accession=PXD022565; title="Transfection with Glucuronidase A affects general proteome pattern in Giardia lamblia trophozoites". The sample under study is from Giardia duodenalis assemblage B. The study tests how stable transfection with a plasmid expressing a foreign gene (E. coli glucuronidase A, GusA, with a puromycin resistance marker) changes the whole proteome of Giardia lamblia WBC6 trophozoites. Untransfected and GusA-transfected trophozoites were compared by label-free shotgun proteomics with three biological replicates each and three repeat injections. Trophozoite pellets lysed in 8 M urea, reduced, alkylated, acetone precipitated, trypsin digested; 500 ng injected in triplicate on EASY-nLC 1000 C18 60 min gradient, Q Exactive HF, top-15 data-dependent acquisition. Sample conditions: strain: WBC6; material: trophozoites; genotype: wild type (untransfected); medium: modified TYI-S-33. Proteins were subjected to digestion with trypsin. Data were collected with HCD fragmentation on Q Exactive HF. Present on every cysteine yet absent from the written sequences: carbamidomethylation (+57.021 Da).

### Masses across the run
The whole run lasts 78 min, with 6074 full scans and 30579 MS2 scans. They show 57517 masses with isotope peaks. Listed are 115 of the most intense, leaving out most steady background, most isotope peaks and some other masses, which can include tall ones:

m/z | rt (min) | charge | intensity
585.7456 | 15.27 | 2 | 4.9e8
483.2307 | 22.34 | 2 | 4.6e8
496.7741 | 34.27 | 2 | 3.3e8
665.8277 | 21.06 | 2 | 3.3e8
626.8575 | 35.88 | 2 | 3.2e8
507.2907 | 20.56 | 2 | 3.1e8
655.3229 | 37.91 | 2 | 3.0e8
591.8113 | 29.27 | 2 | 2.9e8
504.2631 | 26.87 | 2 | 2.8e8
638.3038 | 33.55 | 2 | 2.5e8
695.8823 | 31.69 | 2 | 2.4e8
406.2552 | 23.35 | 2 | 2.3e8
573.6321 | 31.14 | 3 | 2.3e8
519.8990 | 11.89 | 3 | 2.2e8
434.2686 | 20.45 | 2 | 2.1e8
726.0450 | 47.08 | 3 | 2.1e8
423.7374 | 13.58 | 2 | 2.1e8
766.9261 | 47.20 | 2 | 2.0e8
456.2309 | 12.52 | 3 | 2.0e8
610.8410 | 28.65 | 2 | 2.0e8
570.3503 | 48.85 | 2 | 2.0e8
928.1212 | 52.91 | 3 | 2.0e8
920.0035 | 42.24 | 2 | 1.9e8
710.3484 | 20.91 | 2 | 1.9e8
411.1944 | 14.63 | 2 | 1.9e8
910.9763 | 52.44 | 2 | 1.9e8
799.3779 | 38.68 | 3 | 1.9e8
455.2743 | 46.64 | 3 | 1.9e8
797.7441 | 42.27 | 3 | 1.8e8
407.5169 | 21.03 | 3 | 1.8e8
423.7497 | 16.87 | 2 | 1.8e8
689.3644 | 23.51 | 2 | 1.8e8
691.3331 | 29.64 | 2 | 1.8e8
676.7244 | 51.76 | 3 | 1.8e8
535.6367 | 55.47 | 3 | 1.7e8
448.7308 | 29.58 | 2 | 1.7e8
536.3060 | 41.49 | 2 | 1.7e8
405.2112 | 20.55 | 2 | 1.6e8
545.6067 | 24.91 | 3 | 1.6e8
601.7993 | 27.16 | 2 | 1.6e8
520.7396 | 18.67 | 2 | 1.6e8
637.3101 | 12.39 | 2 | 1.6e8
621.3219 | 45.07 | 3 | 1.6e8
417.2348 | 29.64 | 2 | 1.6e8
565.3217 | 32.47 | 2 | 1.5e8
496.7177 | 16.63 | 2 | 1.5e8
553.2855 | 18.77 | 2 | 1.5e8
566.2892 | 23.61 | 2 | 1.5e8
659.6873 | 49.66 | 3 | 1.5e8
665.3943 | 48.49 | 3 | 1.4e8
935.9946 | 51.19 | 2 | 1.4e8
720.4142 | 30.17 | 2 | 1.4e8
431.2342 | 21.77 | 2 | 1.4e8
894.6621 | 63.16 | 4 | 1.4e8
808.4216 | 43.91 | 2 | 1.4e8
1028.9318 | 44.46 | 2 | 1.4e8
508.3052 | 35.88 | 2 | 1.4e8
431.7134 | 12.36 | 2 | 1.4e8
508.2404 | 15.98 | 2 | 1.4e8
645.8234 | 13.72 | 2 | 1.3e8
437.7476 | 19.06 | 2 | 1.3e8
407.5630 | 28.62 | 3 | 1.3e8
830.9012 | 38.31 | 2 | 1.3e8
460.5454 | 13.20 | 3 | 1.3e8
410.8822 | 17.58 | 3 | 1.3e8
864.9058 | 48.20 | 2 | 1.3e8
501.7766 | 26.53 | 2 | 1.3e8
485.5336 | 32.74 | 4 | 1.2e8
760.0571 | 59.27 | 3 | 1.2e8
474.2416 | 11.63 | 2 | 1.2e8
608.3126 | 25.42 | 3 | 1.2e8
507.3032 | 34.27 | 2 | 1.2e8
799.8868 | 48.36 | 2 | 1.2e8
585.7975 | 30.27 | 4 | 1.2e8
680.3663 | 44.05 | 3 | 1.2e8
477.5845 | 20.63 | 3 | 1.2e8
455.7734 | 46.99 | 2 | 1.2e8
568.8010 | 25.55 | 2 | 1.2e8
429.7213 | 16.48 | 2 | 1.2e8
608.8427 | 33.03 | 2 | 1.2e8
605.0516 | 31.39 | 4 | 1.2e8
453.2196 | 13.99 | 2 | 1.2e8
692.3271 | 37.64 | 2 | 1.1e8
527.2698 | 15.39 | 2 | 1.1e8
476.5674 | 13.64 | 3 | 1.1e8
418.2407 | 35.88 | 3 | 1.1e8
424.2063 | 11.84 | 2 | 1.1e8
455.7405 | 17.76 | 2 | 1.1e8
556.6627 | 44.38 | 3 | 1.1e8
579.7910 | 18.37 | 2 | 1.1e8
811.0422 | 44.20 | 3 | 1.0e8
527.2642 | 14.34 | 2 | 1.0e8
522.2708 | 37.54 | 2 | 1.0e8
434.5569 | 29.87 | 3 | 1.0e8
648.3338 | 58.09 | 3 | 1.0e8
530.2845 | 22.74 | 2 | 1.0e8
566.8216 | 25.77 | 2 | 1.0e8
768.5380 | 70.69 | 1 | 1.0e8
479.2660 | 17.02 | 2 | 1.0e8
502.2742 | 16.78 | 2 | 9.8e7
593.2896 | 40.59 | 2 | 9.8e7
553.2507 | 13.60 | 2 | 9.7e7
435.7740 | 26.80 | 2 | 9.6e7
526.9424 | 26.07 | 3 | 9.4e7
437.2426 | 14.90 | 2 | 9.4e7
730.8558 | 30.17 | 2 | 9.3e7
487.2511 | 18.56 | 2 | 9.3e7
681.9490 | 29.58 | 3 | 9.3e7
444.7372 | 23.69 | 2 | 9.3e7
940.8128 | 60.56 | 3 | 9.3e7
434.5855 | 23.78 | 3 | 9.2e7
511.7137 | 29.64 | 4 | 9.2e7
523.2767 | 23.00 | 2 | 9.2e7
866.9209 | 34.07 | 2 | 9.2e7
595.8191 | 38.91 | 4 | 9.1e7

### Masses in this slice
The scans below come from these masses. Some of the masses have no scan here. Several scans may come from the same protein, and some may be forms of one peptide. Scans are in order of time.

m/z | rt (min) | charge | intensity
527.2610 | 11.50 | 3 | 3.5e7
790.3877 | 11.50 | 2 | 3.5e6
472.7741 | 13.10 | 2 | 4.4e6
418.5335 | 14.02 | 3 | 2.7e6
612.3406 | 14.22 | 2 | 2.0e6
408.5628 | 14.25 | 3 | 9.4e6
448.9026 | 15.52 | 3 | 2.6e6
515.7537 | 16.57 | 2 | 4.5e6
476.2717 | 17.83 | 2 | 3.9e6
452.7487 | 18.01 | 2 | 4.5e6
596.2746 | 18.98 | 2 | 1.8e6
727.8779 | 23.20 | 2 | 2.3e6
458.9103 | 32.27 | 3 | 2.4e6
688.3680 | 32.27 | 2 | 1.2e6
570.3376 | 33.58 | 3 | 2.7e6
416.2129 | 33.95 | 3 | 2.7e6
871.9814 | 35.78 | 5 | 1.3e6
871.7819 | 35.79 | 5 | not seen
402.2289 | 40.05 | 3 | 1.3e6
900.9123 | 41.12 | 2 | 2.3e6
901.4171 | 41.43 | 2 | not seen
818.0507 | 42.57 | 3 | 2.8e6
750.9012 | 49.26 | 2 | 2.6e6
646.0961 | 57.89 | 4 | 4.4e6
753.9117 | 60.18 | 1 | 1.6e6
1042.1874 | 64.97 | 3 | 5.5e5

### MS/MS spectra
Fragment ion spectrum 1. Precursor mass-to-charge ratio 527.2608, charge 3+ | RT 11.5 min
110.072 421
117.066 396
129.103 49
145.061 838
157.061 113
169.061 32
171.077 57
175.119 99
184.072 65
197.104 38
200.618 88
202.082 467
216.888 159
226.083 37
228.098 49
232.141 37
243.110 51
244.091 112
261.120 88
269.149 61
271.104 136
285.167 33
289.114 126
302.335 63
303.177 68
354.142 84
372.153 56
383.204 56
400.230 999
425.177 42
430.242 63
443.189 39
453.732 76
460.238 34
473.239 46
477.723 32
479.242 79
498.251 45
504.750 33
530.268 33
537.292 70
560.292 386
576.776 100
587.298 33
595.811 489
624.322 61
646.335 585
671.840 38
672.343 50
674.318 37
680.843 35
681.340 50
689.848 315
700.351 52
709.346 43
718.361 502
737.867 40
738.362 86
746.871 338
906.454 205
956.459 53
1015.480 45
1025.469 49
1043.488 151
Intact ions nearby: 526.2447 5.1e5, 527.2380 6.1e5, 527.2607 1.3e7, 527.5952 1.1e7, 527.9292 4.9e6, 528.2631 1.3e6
Best candidate: SGGSTAGRPAGGSHPAGR
Assignment confidence: secure, 99%
Identified fragments:
- 110.072: immonium H
- 117.066: a2+
- 145.061: b2+
- 175.119: y1+
- 184.072: b3-H2O+
- 200.618: y4++
- 202.082: b3+
- 232.141: y2+
- 261.120: a4+
- 269.149: y5++
- 271.104: b4-H2O+
- 285.167: y3-H2O+
- 289.114: b4+
- 303.177: y3+
- 372.153: b5-H2O+
- 383.204: y4-NH3+
- 400.230: y4+
- 443.189: b6-H2O+
- 453.732: y10++
- 460.238: y15+++
- 479.242: y16+++
- 498.251: y17+++
- 537.292: y5+
- 560.292: y12++
- 587.298: y13-NH3++
- 595.811: y13++
- 624.322: y6+
- 646.335: y14++
- 674.318: b8+
- 680.843: y15-H2O++
- 681.340: y7+
- 689.848: y15++
- 718.361: y16++
- 737.867: y17-H2O++
- 738.362: y8+
- 746.871: y17++
- 906.454: y10+
- 956.459: b12+
- 1025.469: b13-H2O+
- 1043.488: b13+

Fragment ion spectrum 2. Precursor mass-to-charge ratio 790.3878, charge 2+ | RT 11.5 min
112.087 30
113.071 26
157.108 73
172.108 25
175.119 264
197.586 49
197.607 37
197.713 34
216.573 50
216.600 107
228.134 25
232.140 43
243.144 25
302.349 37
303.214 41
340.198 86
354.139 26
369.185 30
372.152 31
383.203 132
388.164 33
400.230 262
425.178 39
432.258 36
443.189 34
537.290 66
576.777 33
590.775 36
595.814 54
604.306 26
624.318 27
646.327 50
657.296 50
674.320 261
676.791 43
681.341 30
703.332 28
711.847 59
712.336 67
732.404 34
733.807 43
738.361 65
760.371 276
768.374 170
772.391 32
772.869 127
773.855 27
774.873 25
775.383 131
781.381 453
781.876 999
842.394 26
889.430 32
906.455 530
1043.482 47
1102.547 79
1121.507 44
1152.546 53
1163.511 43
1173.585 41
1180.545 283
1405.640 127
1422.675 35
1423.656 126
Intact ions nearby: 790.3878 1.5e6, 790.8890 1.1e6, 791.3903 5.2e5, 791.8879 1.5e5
The same neutral mass as scan 1, at another charge and at about the same time. The peaks in common include that scan's y4+, y5+, y6+, y7+, y8+, y10+, y13++ and y14++.
Best candidate: SGGSTAGRPAGGSHPAGR
Assignment confidence: secure, 99%
Identified fragments:
- 112.087: immonium R-NH3
- 157.108: y1-H2O+
- 175.119: y1+
- 232.140: y2+
- 372.152: b5-H2O+
- 383.203: y4-NH3+
- 400.230: y4+
- 443.189: b6-H2O+
- 537.290: y5+
- 590.775: b14++
- 595.814: y13++
- 624.318: y6+
- 646.327: y14++
- 657.296: b8-NH3+
- 674.320: b8+
- 681.341: y7+
- 703.332: b17++
- 738.361: y8+
- 781.381: precursor-H2O++
- 781.876: precursor-NH3++
- 889.430: y10-NH3+
- 906.455: y10+
- 1043.482: b13+
- 1102.547: y12-NH3+
- 1152.546: a14+
- 1163.511: b14-NH3+
- 1173.585: y13-NH3+
- 1180.545: b14+
- 1405.640: b17+

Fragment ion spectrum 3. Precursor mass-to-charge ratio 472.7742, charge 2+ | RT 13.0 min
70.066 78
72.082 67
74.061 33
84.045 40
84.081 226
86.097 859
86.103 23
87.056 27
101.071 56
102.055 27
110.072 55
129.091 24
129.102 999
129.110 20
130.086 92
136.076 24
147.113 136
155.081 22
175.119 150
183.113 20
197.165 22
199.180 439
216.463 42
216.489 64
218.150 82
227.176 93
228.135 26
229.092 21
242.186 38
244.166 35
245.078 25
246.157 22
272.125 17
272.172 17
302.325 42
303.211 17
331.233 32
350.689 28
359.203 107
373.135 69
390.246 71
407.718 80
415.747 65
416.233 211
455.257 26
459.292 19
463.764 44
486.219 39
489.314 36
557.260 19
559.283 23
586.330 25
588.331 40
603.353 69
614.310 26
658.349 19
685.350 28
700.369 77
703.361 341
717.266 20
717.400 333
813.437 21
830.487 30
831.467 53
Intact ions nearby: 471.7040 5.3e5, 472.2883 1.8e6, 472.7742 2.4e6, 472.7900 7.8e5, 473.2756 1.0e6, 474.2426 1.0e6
Best candidate: LKDEQLAK
Assignment confidence: secure, 99%
Identified fragments:
- 84.045: immonium E-H2O
- 84.081: immonium K-NH3
- 86.097: immonium L/I
- 101.071: immonium Q
- 102.055: immonium E
- 129.102: y1-H2O+
- 130.086: y1-NH3+
- 147.113: y1+
- 218.150: y2+
- 242.186: b2+
- 331.233: y3+
- 373.135: internal-DEQ
- 407.718: y7-NH3++
- 416.233: y7++
- 459.292: y4+
- 463.764: precursor-H2O++
- 486.219: internal-DEQL
- 588.331: y5+
- 614.310: b5+
- 685.350: y6-H2O+
- 703.361: y6+
- 813.437: y7-H2O+
- 831.467: y7+

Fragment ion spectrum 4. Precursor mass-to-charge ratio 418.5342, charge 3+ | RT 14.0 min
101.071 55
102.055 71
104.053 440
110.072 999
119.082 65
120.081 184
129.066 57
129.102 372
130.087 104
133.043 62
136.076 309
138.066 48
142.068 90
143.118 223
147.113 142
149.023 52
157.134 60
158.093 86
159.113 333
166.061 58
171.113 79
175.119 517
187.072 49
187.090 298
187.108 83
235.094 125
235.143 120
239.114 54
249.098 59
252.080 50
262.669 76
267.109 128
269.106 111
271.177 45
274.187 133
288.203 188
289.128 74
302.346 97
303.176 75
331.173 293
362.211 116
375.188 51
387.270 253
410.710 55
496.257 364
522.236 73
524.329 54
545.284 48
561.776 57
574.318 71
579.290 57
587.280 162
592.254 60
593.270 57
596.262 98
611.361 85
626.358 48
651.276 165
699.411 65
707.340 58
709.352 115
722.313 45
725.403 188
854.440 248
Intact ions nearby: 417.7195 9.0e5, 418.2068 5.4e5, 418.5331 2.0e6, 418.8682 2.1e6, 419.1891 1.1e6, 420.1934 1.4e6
Best candidate: MMHENSHVIR
Assignment confidence: secure, 99%
Protein: Dipeptidyl peptidase 3 (QR46_2925, A0A132NSS1)
Identified fragments:
- 102.055: immonium E
- 104.053: immonium M
- 110.072: immonium H
- 158.093: y1-NH3+
- 175.119: y1+
- 235.094: a2+
- 239.114: internal-HE-CO
- 249.098: internal-HE-H2O
- 262.669: y4++
- 267.109: internal-HE
- 269.106: internal-MH
- 271.177: y2-NH3+
- 288.203: y2+
- 331.173: y8+++
- 387.270: y3+
- 496.257: y8++
- 524.329: y4+
- 561.776: y9++
- 611.361: y5+
- 725.403: y6+
- 854.440: y7+

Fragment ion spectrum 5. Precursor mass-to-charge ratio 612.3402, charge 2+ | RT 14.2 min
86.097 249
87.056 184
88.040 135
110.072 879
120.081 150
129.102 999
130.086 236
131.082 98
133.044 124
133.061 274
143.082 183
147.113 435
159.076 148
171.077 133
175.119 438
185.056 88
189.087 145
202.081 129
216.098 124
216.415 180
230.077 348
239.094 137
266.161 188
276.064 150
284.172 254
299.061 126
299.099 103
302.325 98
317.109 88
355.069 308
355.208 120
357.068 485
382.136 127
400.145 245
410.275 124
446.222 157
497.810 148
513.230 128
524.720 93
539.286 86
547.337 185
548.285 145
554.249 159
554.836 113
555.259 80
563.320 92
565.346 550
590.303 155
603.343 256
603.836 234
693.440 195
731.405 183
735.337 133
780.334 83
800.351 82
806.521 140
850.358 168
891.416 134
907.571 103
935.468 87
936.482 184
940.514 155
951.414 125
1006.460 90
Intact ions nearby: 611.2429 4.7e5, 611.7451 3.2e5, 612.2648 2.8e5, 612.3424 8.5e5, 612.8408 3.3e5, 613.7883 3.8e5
Best candidate: DNSTLKPIAHK
Assignment confidence: secure, 99%
Identified fragments:
- 86.097: immonium L/I
- 87.056: immonium N
- 88.040: a1+
- 110.072: immonium H
- 129.102: y1-H2O+
- 130.086: y1-NH3+
- 147.113: y1+
- 171.077: internal-ST-H2O
- 189.087: internal-ST
- 202.081: a2+
- 230.077: b2+
- 266.161: y2-H2O+
- 284.172: y2+
- 299.099: b3-H2O+
- 317.109: b3+
- 355.208: y3+
- 400.145: b4-H2O+
- 410.275: internal-KPIA
- 497.810: y9++
- 513.230: b5-H2O+
- 539.286: b10++
- 554.836: y10++
- 565.346: y5+
- 603.343: precursor-H2O++
- 603.836: precursor-NH3++
- 693.440: y6+
- 806.521: y7+
- 907.571: y8+
- 940.514: b9+

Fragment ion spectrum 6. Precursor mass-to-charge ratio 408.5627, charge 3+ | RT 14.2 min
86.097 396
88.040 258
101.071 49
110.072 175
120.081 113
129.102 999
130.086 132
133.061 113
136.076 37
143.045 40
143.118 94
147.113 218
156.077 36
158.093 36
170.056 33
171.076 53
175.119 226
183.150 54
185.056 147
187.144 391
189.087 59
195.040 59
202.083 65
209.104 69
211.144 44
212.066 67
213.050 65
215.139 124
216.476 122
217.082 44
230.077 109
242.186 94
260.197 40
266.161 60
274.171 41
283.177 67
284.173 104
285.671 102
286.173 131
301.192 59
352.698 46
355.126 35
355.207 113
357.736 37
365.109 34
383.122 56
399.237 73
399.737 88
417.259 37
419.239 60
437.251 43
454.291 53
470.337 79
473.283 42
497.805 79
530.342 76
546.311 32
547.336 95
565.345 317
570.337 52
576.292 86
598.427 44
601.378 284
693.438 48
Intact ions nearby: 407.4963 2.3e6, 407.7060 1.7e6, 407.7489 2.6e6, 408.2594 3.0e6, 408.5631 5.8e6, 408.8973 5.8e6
Same neutral mass as scan 5, in a different charge state and at about the same time. Recurring here: scan 5's b2+, y1+, y2+, y3+, y5+, y6+ and y9++.
Best candidate: DNSTLKPIAHK
Assignment confidence: secure, 99%
Identified fragments:
- 86.097: immonium L/I
- 88.040: a1+
- 110.072: immonium H
- 129.102: y1-H2O+
- 130.086: y1-NH3+
- 147.113: y1+
- 202.083: a2+
- 212.066: b2-H2O+
- 213.050: b2-NH3+
- 230.077: b2+
- 266.161: y2-H2O+
- 283.177: y5++
- 284.173: y2+
- 355.207: y3+
- 419.239: internal-PIAH
- 454.291: y8++
- 497.805: y9++
- 546.311: y10-NH3++
- 565.345: y5+
- 693.438: y6+

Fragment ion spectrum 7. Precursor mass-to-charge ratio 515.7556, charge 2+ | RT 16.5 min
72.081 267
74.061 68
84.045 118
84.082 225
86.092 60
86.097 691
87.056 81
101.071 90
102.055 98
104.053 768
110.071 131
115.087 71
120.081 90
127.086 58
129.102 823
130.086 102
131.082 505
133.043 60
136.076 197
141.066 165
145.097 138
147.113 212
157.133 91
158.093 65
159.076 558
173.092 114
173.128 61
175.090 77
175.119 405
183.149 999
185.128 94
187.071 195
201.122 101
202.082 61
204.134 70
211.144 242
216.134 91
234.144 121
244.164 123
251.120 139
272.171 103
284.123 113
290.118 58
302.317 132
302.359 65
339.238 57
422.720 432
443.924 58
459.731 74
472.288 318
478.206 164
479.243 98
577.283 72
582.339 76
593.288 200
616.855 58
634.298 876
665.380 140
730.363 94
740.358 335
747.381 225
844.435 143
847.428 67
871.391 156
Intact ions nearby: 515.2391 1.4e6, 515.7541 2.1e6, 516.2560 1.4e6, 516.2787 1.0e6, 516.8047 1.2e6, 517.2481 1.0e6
Best candidate: GEPIGVCNGK
Assignment confidence: probable, 90%
Protein: Dipeptidyl peptidase 3 (QR46_2925, A0A132NSS1)
Identified fragments:
- 72.081: immonium V
- 84.045: immonium E-H2O
- 84.082: immonium K-NH3
- 86.097: immonium L/I
- 87.056: immonium N
- 102.055: immonium E
- 129.102: y1-H2O+
- 130.086: y1-NH3+
- 133.043: immonium C(cam)
- 147.113: y1+
- 159.076: a2+
- 187.071: b2+
- 204.134: y2+
- 284.123: b3+
- 422.720: y8++
- 478.206: y4+
- 634.298: y6+
- 747.381: y7+
- 844.435: y8+

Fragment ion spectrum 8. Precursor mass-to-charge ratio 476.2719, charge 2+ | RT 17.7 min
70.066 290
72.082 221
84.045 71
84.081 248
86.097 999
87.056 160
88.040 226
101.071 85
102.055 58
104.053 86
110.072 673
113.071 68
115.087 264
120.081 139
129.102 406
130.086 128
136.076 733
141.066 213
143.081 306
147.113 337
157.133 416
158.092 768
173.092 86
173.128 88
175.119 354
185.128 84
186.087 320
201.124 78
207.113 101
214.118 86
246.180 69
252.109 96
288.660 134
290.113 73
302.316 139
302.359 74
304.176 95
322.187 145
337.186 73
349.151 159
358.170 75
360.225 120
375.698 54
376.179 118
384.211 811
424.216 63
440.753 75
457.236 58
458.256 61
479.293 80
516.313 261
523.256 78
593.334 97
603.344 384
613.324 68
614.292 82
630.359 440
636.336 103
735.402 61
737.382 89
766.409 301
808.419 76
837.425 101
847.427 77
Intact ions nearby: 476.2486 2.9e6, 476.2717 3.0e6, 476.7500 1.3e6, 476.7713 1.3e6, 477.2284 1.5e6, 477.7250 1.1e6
Best candidate: ALHNLVER
Assignment confidence: secure, 99%
Protein: Dipeptidyl peptidase 3 (QR46_2925, A0A132NSS1)
Identified fragments:
- 72.082: immonium V
- 84.045: immonium E-H2O
- 86.097: immonium L/I
- 87.056: immonium N
- 102.055: immonium E
- 110.072: immonium H
- 157.133: a2+
- 158.092: y1-NH3+
- 175.119: y1+
- 185.128: b2+
- 252.109: internal-HN
- 304.176: b3-H2O+
- 322.187: b3+
- 375.698: y6-NH3++
- 384.211: y6++
- 440.753: y7++
- 516.313: y4+
- 613.324: y5-NH3+
- 630.359: y5+
Probably mixed in: NAYSGVNVK, charge 2, m/z 476.25; its peaks: y1+ 147.113, b2+ 186.087, y2+ 246.180, b3+ 349.151, y3+ 360.225, y6+ 603.344, y7+ 766.409

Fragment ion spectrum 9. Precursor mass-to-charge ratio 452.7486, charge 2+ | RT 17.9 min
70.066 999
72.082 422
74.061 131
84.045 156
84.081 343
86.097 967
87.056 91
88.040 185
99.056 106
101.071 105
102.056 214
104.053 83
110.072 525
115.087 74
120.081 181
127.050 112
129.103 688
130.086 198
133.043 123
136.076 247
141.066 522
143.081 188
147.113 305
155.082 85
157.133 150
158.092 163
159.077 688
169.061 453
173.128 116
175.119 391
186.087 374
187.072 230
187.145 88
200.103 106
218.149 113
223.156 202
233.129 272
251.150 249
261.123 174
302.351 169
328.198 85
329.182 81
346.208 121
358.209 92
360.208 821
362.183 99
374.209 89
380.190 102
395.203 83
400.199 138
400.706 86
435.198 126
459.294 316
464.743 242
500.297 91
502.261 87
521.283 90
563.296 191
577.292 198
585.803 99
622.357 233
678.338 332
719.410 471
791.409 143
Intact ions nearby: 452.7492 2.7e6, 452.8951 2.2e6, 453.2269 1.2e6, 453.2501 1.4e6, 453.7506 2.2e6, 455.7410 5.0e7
Best candidate: ANPYLQAK
Assignment confidence: secure, 99%
Identified fragments:
- 70.066: immonium P
- 84.045: immonium Q-NH3
- 84.081: immonium K-NH3
- 86.097: immonium L/I
- 87.056: immonium N
- 101.071: immonium Q
- 129.103: y1-H2O+
- 130.086: y1-NH3+
- 136.076: immonium Y
- 147.113: y1+
- 158.092: a2+
- 169.061: b2-NH3+
- 186.087: b2+
- 218.149: y2+
- 328.198: y3-H2O+
- 329.182: y3-NH3+
- 346.208: y3+
- 360.208: y6++
- 374.209: internal-PYL
- 459.294: y4+
- 622.357: y5+
- 719.410: y6+

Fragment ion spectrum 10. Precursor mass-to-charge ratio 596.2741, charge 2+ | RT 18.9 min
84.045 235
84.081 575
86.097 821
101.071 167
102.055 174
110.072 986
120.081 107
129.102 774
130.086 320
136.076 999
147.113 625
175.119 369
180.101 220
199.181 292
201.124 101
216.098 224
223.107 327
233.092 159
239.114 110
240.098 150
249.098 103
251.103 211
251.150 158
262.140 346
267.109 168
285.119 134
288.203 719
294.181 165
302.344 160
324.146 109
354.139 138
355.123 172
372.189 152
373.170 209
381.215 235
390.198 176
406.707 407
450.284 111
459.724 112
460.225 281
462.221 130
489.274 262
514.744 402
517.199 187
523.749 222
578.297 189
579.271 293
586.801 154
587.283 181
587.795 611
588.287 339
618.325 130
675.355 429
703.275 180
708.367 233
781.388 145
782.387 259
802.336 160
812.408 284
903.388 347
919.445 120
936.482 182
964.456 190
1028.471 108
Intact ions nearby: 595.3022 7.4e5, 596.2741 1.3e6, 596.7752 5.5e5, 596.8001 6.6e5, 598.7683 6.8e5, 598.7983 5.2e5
Best candidate: YSEHWVQDK
Assignment confidence: secure, 99%
Protein: Dipeptidyl peptidase 3 (QR46_2925, A0A132NSS1)
Identified fragments:
- 84.045: immonium E-H2O
- 84.081: immonium K-NH3
- 101.071: immonium Q
- 102.055: immonium E
- 110.072: immonium H
- 129.102: y1-H2O+
- 130.086: y1-NH3+
- 136.076: immonium Y
- 147.113: y1+
- 223.107: a2+
- 233.092: b2-H2O+
- 251.103: b2+
- 262.140: y2+
- 354.139: internal-SEH
- 372.189: y3-H2O+
- 373.170: y3-NH3+
- 390.198: y3+
- 406.707: y6++
- 462.221: y7-H2O++
- 489.274: y4+
- 514.744: y8++
- 517.199: b4+
- 675.355: y5+
- 703.275: b5+
- 802.336: b6+
- 812.408: y6+
- 1028.471: y8+

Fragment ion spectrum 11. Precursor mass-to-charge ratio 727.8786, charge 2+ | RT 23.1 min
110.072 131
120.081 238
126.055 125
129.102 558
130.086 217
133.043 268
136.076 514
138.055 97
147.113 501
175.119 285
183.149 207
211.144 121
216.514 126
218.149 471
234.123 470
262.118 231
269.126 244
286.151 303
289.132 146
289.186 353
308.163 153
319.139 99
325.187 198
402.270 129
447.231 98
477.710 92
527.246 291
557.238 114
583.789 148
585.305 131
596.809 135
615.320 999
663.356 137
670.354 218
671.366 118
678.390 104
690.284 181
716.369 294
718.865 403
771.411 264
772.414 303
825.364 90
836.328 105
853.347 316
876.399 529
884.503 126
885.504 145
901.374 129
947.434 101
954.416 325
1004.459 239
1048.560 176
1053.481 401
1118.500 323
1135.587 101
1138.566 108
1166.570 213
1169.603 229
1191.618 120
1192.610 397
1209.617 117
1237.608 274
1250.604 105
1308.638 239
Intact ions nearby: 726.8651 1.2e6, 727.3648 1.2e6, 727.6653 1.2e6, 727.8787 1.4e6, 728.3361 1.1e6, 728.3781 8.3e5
Best candidate: ERPPSEEEVLAAK
Assignment confidence: secure, 99%
Identified fragments:
- 129.102: y1-H2O+
- 130.086: y1-NH3+
- 147.113: y1+
- 218.149: y2+
- 269.126: b2-NH3+
- 286.151: b2+
- 289.186: y3+
- 402.270: y4+
- 477.710: b8++
- 527.246: b9++
- 583.789: b10++
- 585.305: y11++
- 663.356: y12++
- 718.865: precursor-H2O++
- 825.364: b7+
- 954.416: b8+
- 1053.481: b9+
- 1138.566: a10+
- 1166.570: b10+
- 1169.603: y11+
- 1237.608: b11+
- 1308.638: b12+
Probably mixed in: CKDSAQYPLNGACTPASNAR, charge 3, m/z 727.67; its peaks: y1+ 175.119, b2+ 289.132, y4+ 447.231, y6+ 615.320, b6+ 690.284, y7+ 716.369, b7+ 853.347, y8+ 876.399, y9+ 947.434, y10+ 1004.459, y11+ 1118.500

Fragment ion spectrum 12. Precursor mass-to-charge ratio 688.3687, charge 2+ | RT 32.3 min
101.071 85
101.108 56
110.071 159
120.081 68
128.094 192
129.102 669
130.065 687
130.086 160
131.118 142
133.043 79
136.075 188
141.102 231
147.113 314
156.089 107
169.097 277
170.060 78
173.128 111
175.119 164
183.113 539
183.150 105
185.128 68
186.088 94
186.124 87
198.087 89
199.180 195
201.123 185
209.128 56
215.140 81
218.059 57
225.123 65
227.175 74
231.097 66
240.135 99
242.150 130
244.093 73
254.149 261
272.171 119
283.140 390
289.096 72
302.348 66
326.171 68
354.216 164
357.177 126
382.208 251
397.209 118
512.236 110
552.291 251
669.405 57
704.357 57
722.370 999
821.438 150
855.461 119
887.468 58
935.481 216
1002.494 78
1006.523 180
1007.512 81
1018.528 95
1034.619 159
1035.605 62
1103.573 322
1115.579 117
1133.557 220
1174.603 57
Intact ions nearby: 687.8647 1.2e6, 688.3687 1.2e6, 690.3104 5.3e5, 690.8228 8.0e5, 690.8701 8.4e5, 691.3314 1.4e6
Best candidate: ISAPANVPIDSYK at M+1
Assignment confidence: probable, 90%
Identified fragments:
- 101.108: immonium K
- 129.102: y1-H2O+
- 130.086: y1-NH3+
- 136.075: immonium Y
- 147.113: y1+
- 173.128: a2+
- 183.113: b2-H2O+
- 201.123: b2+
- 240.135: internal-APA
- 254.149: b3-H2O+
- 283.140: internal-PAN
- 326.171: internal-PID
- 382.208: internal-PANV
- 397.209: y3+
- 512.236: y4+
- 552.291: y10++
- 704.357: y6-H2O+
- 722.370: y6+
- 821.438: y7+
- 935.481: y8+
- 1006.523: y9+
- 1103.573: y10+
- 1174.603: y11+

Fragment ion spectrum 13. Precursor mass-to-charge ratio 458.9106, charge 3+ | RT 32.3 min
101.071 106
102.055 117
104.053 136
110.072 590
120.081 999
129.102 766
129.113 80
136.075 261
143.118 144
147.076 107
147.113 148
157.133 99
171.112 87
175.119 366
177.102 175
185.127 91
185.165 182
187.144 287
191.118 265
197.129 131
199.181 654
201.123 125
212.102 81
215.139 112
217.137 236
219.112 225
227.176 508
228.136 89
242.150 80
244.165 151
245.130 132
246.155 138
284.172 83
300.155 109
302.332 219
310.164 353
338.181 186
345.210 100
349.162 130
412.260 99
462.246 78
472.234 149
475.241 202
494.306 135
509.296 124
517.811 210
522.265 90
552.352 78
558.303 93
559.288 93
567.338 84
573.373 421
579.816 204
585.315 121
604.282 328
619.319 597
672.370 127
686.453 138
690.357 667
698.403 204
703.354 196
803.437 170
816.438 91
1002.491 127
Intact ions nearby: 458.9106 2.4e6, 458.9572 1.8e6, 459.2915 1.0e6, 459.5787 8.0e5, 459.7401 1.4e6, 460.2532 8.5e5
Best candidate: KMLDALVEHYR
Assignment confidence: secure, 99%
Protein: Dipeptidyl peptidase 3 (QR46_2925, A0A132NSS1)
Identified fragments:
- 102.055: immonium E
- 104.053: immonium M
- 110.072: immonium H
- 129.113: immonium R
- 136.075: immonium Y
- 175.119: y1+
- 300.155: internal-LDA
- 338.181: y2+
- 475.241: y3+
- 558.303: y9++
- 559.288: b5+
- 604.282: y4+
- 672.370: b6+
- 703.354: y5+
- 816.438: y6+
- 1002.491: y8+

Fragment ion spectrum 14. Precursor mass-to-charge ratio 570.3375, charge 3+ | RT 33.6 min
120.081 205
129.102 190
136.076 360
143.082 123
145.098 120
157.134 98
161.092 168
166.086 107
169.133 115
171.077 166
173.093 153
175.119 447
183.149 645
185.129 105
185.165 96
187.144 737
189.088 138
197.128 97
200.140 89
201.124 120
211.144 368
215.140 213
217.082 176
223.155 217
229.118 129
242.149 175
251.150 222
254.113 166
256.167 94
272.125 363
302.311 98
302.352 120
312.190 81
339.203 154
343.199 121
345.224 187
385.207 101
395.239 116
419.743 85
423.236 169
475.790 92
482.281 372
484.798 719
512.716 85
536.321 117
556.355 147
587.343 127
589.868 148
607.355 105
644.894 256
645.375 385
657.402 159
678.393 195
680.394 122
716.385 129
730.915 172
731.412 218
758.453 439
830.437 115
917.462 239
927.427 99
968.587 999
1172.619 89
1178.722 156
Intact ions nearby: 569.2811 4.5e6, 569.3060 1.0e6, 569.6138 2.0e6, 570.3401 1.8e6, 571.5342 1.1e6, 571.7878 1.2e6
Best candidate: TSTIQPIPLTTGPVKR
Assignment confidence: probable, 90%
Identified fragments:
- 161.092: a2+
- 171.077: b2-H2O+
- 175.119: y1+
- 189.088: b2+
- 272.125: b3-H2O+
- 312.190: internal-PLT
- 339.203: internal-IQP
- 343.199: internal-TIQ
- 385.207: b4-H2O+
- 475.790: y9-H2O++
- 484.798: y9++
- 556.355: y5+
- 589.868: y11++
- 644.894: y12-H2O++
- 645.375: y12-NH3++
- 657.402: y6+
- 758.453: y7+
- 968.587: y9+
- 1178.722: y11+

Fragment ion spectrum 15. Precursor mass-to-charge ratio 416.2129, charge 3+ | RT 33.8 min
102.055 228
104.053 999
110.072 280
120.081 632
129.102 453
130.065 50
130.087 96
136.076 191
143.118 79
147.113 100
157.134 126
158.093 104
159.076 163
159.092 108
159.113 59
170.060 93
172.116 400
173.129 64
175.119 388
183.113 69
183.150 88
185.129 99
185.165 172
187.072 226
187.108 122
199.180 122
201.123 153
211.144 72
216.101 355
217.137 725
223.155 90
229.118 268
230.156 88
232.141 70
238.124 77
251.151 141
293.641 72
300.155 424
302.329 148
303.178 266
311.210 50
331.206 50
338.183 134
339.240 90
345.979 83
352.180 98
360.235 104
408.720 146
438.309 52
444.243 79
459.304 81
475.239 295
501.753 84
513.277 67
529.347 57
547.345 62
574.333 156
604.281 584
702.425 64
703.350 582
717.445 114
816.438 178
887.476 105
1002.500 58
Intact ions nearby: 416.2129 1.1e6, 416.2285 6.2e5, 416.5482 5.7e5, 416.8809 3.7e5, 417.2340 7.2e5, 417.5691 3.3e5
Compared with scan 13, the neutral mass is about 128.09 Da lighter. Recurring here: scan 13's y1+, y2+, y3+, y4+, y5+, y6+ and y8+.
Best candidate: MLDALVEHYR
Assignment confidence: secure, 99%
Protein: Dipeptidyl peptidase 3 (QR46_2925, A0A132NSS1)
Identified fragments:
- 102.055: immonium E
- 104.053: immonium M
- 110.072: immonium H
- 136.076: immonium Y
- 157.134: internal-AL-CO
- 158.093: y1-NH3+
- 159.076: internal-DA-CO
- 175.119: y1+
- 185.129: internal-AL
- 187.072: internal-DA
- 201.123: internal-LD-CO
- 217.137: a2+
- 229.118: internal-LD
- 238.124: y3++
- 293.641: y4-H2O++
- 300.155: internal-LDA
- 338.183: y2+
- 352.180: y5++
- 408.720: y6++
- 444.243: y7++
- 475.239: y3+
- 501.753: y8++
- 604.281: y4+
- 703.350: y5+
- 816.438: y6+
- 887.476: y7+
- 1002.500: y8+

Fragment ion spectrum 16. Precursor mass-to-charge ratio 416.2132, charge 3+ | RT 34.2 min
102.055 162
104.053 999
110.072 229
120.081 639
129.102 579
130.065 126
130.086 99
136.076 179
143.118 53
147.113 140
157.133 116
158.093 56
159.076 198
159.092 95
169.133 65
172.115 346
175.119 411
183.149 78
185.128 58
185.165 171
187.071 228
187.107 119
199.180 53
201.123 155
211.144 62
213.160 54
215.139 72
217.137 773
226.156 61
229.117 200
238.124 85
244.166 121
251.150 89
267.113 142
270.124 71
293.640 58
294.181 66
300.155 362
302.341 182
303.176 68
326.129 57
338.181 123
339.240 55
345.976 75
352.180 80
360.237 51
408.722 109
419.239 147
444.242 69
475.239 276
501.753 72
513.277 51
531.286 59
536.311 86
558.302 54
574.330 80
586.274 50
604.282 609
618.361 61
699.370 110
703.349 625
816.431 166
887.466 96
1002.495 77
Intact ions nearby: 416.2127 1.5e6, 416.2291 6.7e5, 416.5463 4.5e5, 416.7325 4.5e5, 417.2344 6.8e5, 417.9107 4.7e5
The same precursor as scan 15 and at about the same time. Recurring here: that scan's y5+, y5++, y6+, y6++, y7+, y7++, y8+ and y8++.
Best candidate: MLDALVEHYR
Assignment confidence: secure, 99%
Protein: Dipeptidyl peptidase 3 (QR46_2925, A0A132NSS1)
Identified fragments:
- 102.055: immonium E
- 104.053: immonium M
- 110.072: immonium H
- 136.076: immonium Y
- 157.133: internal-AL-CO
- 158.093: y1-NH3+
- 159.076: internal-DA-CO
- 175.119: y1+
- 185.128: internal-AL
- 185.165: internal-LV-CO
- 187.071: internal-DA
- 201.123: internal-LD-CO
- 213.160: internal-LV
- 217.137: a2+
- 229.117: internal-LD
- 238.124: y3++
- 293.640: y4-H2O++
- 300.155: internal-LDA
- 338.181: y2+
- 352.180: y5++
- 408.722: y6++
- 444.242: y7++
- 475.239: y3+
- 501.753: y8++
- 558.302: y9++
- 586.274: y4-H2O+
- 604.282: y4+
- 703.349: y5+
- 816.431: y6+
- 887.466: y7+
- 1002.495: y8+

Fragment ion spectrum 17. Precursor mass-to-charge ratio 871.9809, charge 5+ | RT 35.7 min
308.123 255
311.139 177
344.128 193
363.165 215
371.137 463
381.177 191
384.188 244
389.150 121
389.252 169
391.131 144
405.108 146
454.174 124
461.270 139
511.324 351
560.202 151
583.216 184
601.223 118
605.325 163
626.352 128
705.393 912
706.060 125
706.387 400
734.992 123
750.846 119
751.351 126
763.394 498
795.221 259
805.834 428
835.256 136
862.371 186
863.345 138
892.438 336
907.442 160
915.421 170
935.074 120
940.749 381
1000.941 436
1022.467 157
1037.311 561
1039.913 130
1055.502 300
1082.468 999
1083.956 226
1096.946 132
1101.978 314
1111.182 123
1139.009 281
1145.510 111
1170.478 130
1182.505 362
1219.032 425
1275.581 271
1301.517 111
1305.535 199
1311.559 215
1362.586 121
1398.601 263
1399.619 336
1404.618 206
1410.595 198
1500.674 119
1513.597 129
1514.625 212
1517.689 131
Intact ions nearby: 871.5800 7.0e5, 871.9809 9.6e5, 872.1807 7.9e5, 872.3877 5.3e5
Best candidate: EVCTECEDPKALTPTGQCIYGCEHLEGYYEGTSEGGKK at M+3
Assignment confidence: probable, 85%
Identified fragments:
- 371.137: b3-H2O+
- 384.188: internal-PTGQ
- 389.150: b3+
- 389.252: y4+
- 391.131: internal-CTE
- 405.108: internal-CED
- 511.324: internal-PKALT
- 601.223: b5-H2O+
- 605.325: y6+
- 750.846: y14-NH3++
- 751.351: y14-NH3++ M+1
- 763.394: y8+
- 892.438: y9+
- 940.749: y25+++
- 1000.941: y18++
- 1055.502: y10+
- 1082.468: y19++
- 1139.009: y20++
- 1219.032: y21++
- 1275.581: y12+
- 1301.517: b11-H2O+
- 1311.559: y23++
- 1404.618: y13+
- 1410.595: y25++
- 1500.674: y14-NH3+
- 1517.689: y14+

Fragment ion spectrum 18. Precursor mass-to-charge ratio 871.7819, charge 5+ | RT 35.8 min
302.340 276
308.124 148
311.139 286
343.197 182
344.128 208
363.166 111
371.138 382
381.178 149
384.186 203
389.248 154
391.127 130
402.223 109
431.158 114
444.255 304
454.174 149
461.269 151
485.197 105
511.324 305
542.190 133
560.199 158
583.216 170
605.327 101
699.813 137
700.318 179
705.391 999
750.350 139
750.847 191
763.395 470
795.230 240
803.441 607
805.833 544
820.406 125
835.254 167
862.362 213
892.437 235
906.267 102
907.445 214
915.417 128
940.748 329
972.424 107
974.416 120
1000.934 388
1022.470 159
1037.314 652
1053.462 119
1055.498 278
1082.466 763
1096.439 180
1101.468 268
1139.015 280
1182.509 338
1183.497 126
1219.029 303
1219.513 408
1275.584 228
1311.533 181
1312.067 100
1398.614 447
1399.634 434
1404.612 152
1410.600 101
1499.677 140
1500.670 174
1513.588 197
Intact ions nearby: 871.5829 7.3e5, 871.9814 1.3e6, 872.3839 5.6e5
Best candidate: EVCTECEDPKALTPTGQCIYGCEHLEGYYEGTSEGGKK at M+2
Assignment confidence: probable, 90%
Identified fragments:
- 371.138: b3-H2O+
- 384.186: internal-PTGQ
- 389.248: y4+
- 391.127: internal-CTE
- 511.324: internal-PKALT
- 605.327: y6+
- 750.350: y14-H2O++
- 750.847: y14-NH3++
- 763.395: y8+
- 892.437: y9+
- 940.748: y25+++
- 972.424: y17++
- 974.416: y26+++
- 1000.934: y18++
- 1055.498: y10+
- 1082.466: y19++
- 1139.015: y20++
- 1219.029: y21++
- 1275.584: y12+
- 1404.612: y13+
- 1410.600: y25++
- 1499.677: y14-H2O+
- 1500.670: y14-NH3+

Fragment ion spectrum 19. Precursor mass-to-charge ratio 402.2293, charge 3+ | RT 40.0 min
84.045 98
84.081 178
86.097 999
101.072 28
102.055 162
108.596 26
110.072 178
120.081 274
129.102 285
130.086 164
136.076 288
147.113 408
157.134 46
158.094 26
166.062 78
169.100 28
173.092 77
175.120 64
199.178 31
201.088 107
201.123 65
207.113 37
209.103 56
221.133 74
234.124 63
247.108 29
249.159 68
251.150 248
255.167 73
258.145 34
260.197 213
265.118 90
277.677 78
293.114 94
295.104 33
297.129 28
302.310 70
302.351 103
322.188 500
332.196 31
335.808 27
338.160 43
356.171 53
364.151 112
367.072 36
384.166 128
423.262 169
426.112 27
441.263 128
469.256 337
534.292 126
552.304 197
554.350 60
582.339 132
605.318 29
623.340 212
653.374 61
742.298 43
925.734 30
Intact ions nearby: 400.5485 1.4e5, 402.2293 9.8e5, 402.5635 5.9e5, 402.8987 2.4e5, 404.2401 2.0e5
Best candidate: IHAFLAEYLK
Assignment confidence: secure, 99%
Protein: Dipeptidyl peptidase 3 (QR46_2925, A0A132NSS1)
Identified fragments:
- 84.045: immonium E-H2O
- 84.081: immonium K-NH3
- 86.097: immonium L/I
- 102.055: immonium E
- 110.072: immonium H
- 120.081: immonium F
- 129.102: y1-H2O+
- 130.086: y1-NH3+
- 136.076: immonium Y
- 147.113: y1+
- 173.092: internal-AE-CO
- 201.088: internal-AE
- 209.103: internal-HA
- 251.150: b2+
- 260.197: y2+
- 265.118: internal-EY-CO
- 293.114: internal-EY
- 322.188: b3+
- 332.196: internal-AFL
- 356.171: internal-HAF
- 364.151: internal-AEY
- 423.262: y3+
- 441.263: a4+
- 469.256: b4+
- 534.292: y4-H2O+
- 552.304: y4+
- 582.339: b5+
- 623.340: y5+
- 653.374: b6+

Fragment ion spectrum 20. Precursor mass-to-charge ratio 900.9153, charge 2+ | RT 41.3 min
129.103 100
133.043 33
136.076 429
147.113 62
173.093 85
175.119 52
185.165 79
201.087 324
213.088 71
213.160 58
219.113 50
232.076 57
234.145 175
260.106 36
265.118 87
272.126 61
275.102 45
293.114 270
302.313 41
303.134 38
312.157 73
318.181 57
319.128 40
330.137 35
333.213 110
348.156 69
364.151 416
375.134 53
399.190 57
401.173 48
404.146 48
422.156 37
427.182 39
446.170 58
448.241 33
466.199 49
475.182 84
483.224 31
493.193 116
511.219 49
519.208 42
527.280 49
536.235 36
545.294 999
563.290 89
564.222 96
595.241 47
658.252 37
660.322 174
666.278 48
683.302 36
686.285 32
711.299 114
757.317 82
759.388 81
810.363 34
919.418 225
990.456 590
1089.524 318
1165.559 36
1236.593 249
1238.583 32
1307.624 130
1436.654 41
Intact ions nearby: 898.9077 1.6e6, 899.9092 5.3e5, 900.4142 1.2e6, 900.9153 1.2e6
Best candidate: AEYEAFVACVDPDVSK at M+1
Assignment confidence: secure, 99%
Protein: Dipeptidyl peptidase 3 (QR46_2925, A0A132NSS1)
Identified fragments:
- 129.103: y1-H2O+
- 133.043: immonium C(cam)
- 136.076: immonium Y
- 147.113: y1+
- 173.093: a2+
- 201.087: b2+
- 213.088: internal-DP
- 219.113: internal-AF
- 232.076: internal-AC
- 234.145: y2+
- 260.106: internal-CV
- 265.118: internal-EY-CO
- 275.102: internal-EY-H2O
- 293.114: internal-EY
- 312.157: internal-VDP
- 318.181: internal-AFV
- 333.213: y3+
- 348.156: internal-EAF
- 364.151: b3+
- 375.134: internal-CVD
- 399.190: internal-PDVS
- 404.146: internal-EYE-H2O
- 422.156: internal-EYE
- 427.182: internal-VDPD
- 446.170: internal-ACVD
- 448.241: y4+
- 475.182: b4-H2O+
- 493.193: b4+
- 511.219: internal-YEAF
- 527.280: y5-H2O+
- 545.294: y5+
- 660.322: y6+
- 683.302: a6+
- 711.299: b6+
- 759.388: y7+
- 810.363: b7+
- 919.418: y8+
- 990.456: y9+
- 1089.524: y10+
- 1236.593: y11+
- 1307.624: y12+

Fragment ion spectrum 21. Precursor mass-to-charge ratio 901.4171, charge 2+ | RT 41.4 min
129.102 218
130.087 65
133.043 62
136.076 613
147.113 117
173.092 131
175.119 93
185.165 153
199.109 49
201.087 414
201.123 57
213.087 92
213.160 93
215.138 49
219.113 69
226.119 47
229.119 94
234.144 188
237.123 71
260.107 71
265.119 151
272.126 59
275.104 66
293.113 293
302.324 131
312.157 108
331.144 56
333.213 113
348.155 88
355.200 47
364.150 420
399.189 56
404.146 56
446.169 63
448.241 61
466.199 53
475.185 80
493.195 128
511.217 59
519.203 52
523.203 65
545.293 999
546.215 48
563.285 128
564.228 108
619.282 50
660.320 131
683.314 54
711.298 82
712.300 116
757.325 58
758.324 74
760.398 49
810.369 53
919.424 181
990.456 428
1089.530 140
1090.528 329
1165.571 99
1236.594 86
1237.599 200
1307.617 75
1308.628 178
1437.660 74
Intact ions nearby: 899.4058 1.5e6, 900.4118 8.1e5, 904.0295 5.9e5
Best candidate: AEYEAFVACVDPDVSK at M+2
Assignment confidence: secure, 99%
Protein: Dipeptidyl peptidase 3 (QR46_2925, A0A132NSS1)
Identified fragments:
- 129.102: y1-H2O+
- 130.087: y1-NH3+
- 133.043: immonium C(cam)
- 136.076: immonium Y
- 147.113: y1+
- 173.092: a2+
- 201.087: b2+
- 213.087: internal-DP
- 219.113: internal-AF
- 234.144: y2+
- 260.107: internal-CV
- 265.119: internal-EY-CO
- 275.104: internal-EY-H2O
- 293.113: internal-EY
- 312.157: internal-VDP
- 331.144: internal-VAC
- 333.213: y3+
- 348.155: internal-EAF
- 364.150: b3+
- 399.189: internal-PDVS
- 446.169: internal-ACVD
- 448.241: y4+
- 475.185: b4-H2O+
- 493.195: b4+
- 511.217: internal-YEAF
- 545.293: y5+
- 546.215: b5-H2O+
- 564.228: b5+
- 660.320: y6+
- 711.298: b6+
- 712.300: b6+ M+1
- 810.369: b7+
- 919.424: y8+
- 990.456: y9+
- 1089.530: y10+
- 1090.528: y10+ M+1
- 1236.594: y11+
- 1237.599: y11+ M+1

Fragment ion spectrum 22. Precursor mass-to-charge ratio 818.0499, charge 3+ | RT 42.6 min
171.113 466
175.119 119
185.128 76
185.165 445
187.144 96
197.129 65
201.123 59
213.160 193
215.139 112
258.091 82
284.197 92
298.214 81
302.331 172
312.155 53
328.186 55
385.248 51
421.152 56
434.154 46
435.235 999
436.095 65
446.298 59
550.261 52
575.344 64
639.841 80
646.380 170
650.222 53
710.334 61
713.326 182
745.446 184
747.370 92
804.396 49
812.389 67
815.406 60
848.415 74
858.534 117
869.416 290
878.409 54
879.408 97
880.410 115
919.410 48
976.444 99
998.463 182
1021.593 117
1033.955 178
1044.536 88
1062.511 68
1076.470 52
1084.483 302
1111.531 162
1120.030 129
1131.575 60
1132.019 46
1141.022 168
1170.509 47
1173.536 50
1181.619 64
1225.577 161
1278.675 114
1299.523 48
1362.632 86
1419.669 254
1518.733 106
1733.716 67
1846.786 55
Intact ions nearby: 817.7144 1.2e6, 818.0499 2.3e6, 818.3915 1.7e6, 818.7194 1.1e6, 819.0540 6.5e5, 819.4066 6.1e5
Best candidate: AVLTDCCLVGHNLEGVYDPYR at M+1
Assignment confidence: secure, 99%
Identified fragments:
- 171.113: b2+
- 175.119: y1+
- 185.165: internal-VL-CO
- 187.144: internal-LT-CO
- 197.129: internal-LT-H2O
- 213.160: internal-VL
- 215.139: internal-LT
- 284.197: b3+
- 385.248: b4+
- 434.154: internal-CCL
- 435.235: y3+
- 436.095: internal-DCC
- 550.261: y4+
- 710.334: y12++
- 713.326: y5+
- 812.389: y6+
- 869.416: y7+
- 976.444: y16++
- 998.463: y8+
- 1033.955: y17++
- 1084.483: y18++
- 1111.531: y9+
- 1132.019: y19-H2O++
- 1141.022: y19++
- 1225.577: y10+
- 1362.632: y11+
- 1419.669: y12+
- 1518.733: y13+

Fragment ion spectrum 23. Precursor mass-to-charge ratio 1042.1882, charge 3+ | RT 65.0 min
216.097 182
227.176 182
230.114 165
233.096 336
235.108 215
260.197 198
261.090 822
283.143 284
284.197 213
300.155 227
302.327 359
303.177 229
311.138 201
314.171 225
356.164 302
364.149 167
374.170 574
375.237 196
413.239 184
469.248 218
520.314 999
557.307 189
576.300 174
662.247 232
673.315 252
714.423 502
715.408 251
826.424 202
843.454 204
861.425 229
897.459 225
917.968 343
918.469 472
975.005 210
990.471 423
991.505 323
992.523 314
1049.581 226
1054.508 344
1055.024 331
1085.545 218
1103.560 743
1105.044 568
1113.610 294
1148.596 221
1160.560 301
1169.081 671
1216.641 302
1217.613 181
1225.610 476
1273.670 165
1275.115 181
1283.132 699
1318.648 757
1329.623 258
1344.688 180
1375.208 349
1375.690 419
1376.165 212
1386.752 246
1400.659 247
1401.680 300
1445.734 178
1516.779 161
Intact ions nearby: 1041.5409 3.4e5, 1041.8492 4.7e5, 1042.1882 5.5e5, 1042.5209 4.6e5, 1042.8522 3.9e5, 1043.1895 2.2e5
Best candidate: EMLLADIQTCIGCLLYDTNRPGVSVQR at M+2
Assignment confidence: probable, 90%
Identified fragments:
- 233.096: a2+
- 261.090: b2+
- 300.155: internal-LAD
- 303.177: y2+
- 356.164: b3-H2O+
- 374.170: b3+
- 413.239: internal-LLAD
- 469.248: b4-H2O+
- 557.307: y10++
- 673.315: b6+
- 917.968: y16++
- 918.469: y16++ M+1
- 1054.508: y18++
- 1105.044: y19++
- 1113.610: y10+
- 1160.560: y20-NH3++
- 1169.081: y20++
- 1225.610: y21++
- 1283.132: y22++
- 1318.648: y23++
- 1375.208: y24++
- 1401.680: b25-H2O++

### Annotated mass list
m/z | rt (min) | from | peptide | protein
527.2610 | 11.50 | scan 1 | SGGSTAGRPAGGSHPAGR | -
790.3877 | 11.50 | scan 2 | SGGSTAGRPAGGSHPAGR | -
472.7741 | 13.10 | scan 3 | LKDEQLAK | -
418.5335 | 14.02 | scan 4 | MMHENSHVIR | Dipeptidyl peptidase 3 (A0A132NSS1)
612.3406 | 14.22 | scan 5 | DNSTLKPIAHK | -
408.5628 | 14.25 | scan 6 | DNSTLKPIAHK | -
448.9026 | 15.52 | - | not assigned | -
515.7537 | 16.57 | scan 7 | GEPIGVCNGK | Dipeptidyl peptidase 3 (A0A132NSS1)
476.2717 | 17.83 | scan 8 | ALHNLVER | Dipeptidyl peptidase 3 (A0A132NSS1)
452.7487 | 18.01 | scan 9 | ANPYLQAK | -
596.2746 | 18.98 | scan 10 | YSEHWVQDK | Dipeptidyl peptidase 3 (A0A132NSS1)
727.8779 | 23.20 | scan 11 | ERPPSEEEVLAAK | -
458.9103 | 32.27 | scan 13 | KMLDALVEHYR | Dipeptidyl peptidase 3 (A0A132NSS1)
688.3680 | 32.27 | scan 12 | ISAPANVPIDSYK at M+1 | -
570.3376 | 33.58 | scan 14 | TSTIQPIPLTTGPVKR | -
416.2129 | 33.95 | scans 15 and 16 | MLDALVEHYR | Dipeptidyl peptidase 3 (A0A132NSS1)
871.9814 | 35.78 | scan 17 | EVCTECEDPKALTPTGQCIYGCEHLEGYYEGTSEGGKK at M+3 | -
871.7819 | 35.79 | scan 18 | EVCTECEDPKALTPTGQCIYGCEHLEGYYEGTSEGGKK at M+2 | -
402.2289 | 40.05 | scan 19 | IHAFLAEYLK | Dipeptidyl peptidase 3 (A0A132NSS1)
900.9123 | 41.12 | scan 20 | AEYEAFVACVDPDVSK at M+1 | Dipeptidyl peptidase 3 (A0A132NSS1)
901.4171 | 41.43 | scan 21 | AEYEAFVACVDPDVSK at M+2 | Dipeptidyl peptidase 3 (A0A132NSS1)
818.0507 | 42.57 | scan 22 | AVLTDCCLVGHNLEGVYDPYR at M+1 | -
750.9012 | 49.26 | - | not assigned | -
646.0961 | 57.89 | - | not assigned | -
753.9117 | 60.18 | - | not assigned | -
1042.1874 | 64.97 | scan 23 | EMLLADIQTCIGCLLYDTNRPGVSVQR at M+2 | -

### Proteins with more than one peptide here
- Scans 4, 7, 8, 10, 13, 15, 16, 19, 20 and 21: 8 peptides of Dipeptidyl peptidase 3 (QR46_2925, A0A132NSS1). These scans cover residues 87-96, 228-237, 255-264, 298-308, 318-326 and 348-371 of its 731 residues.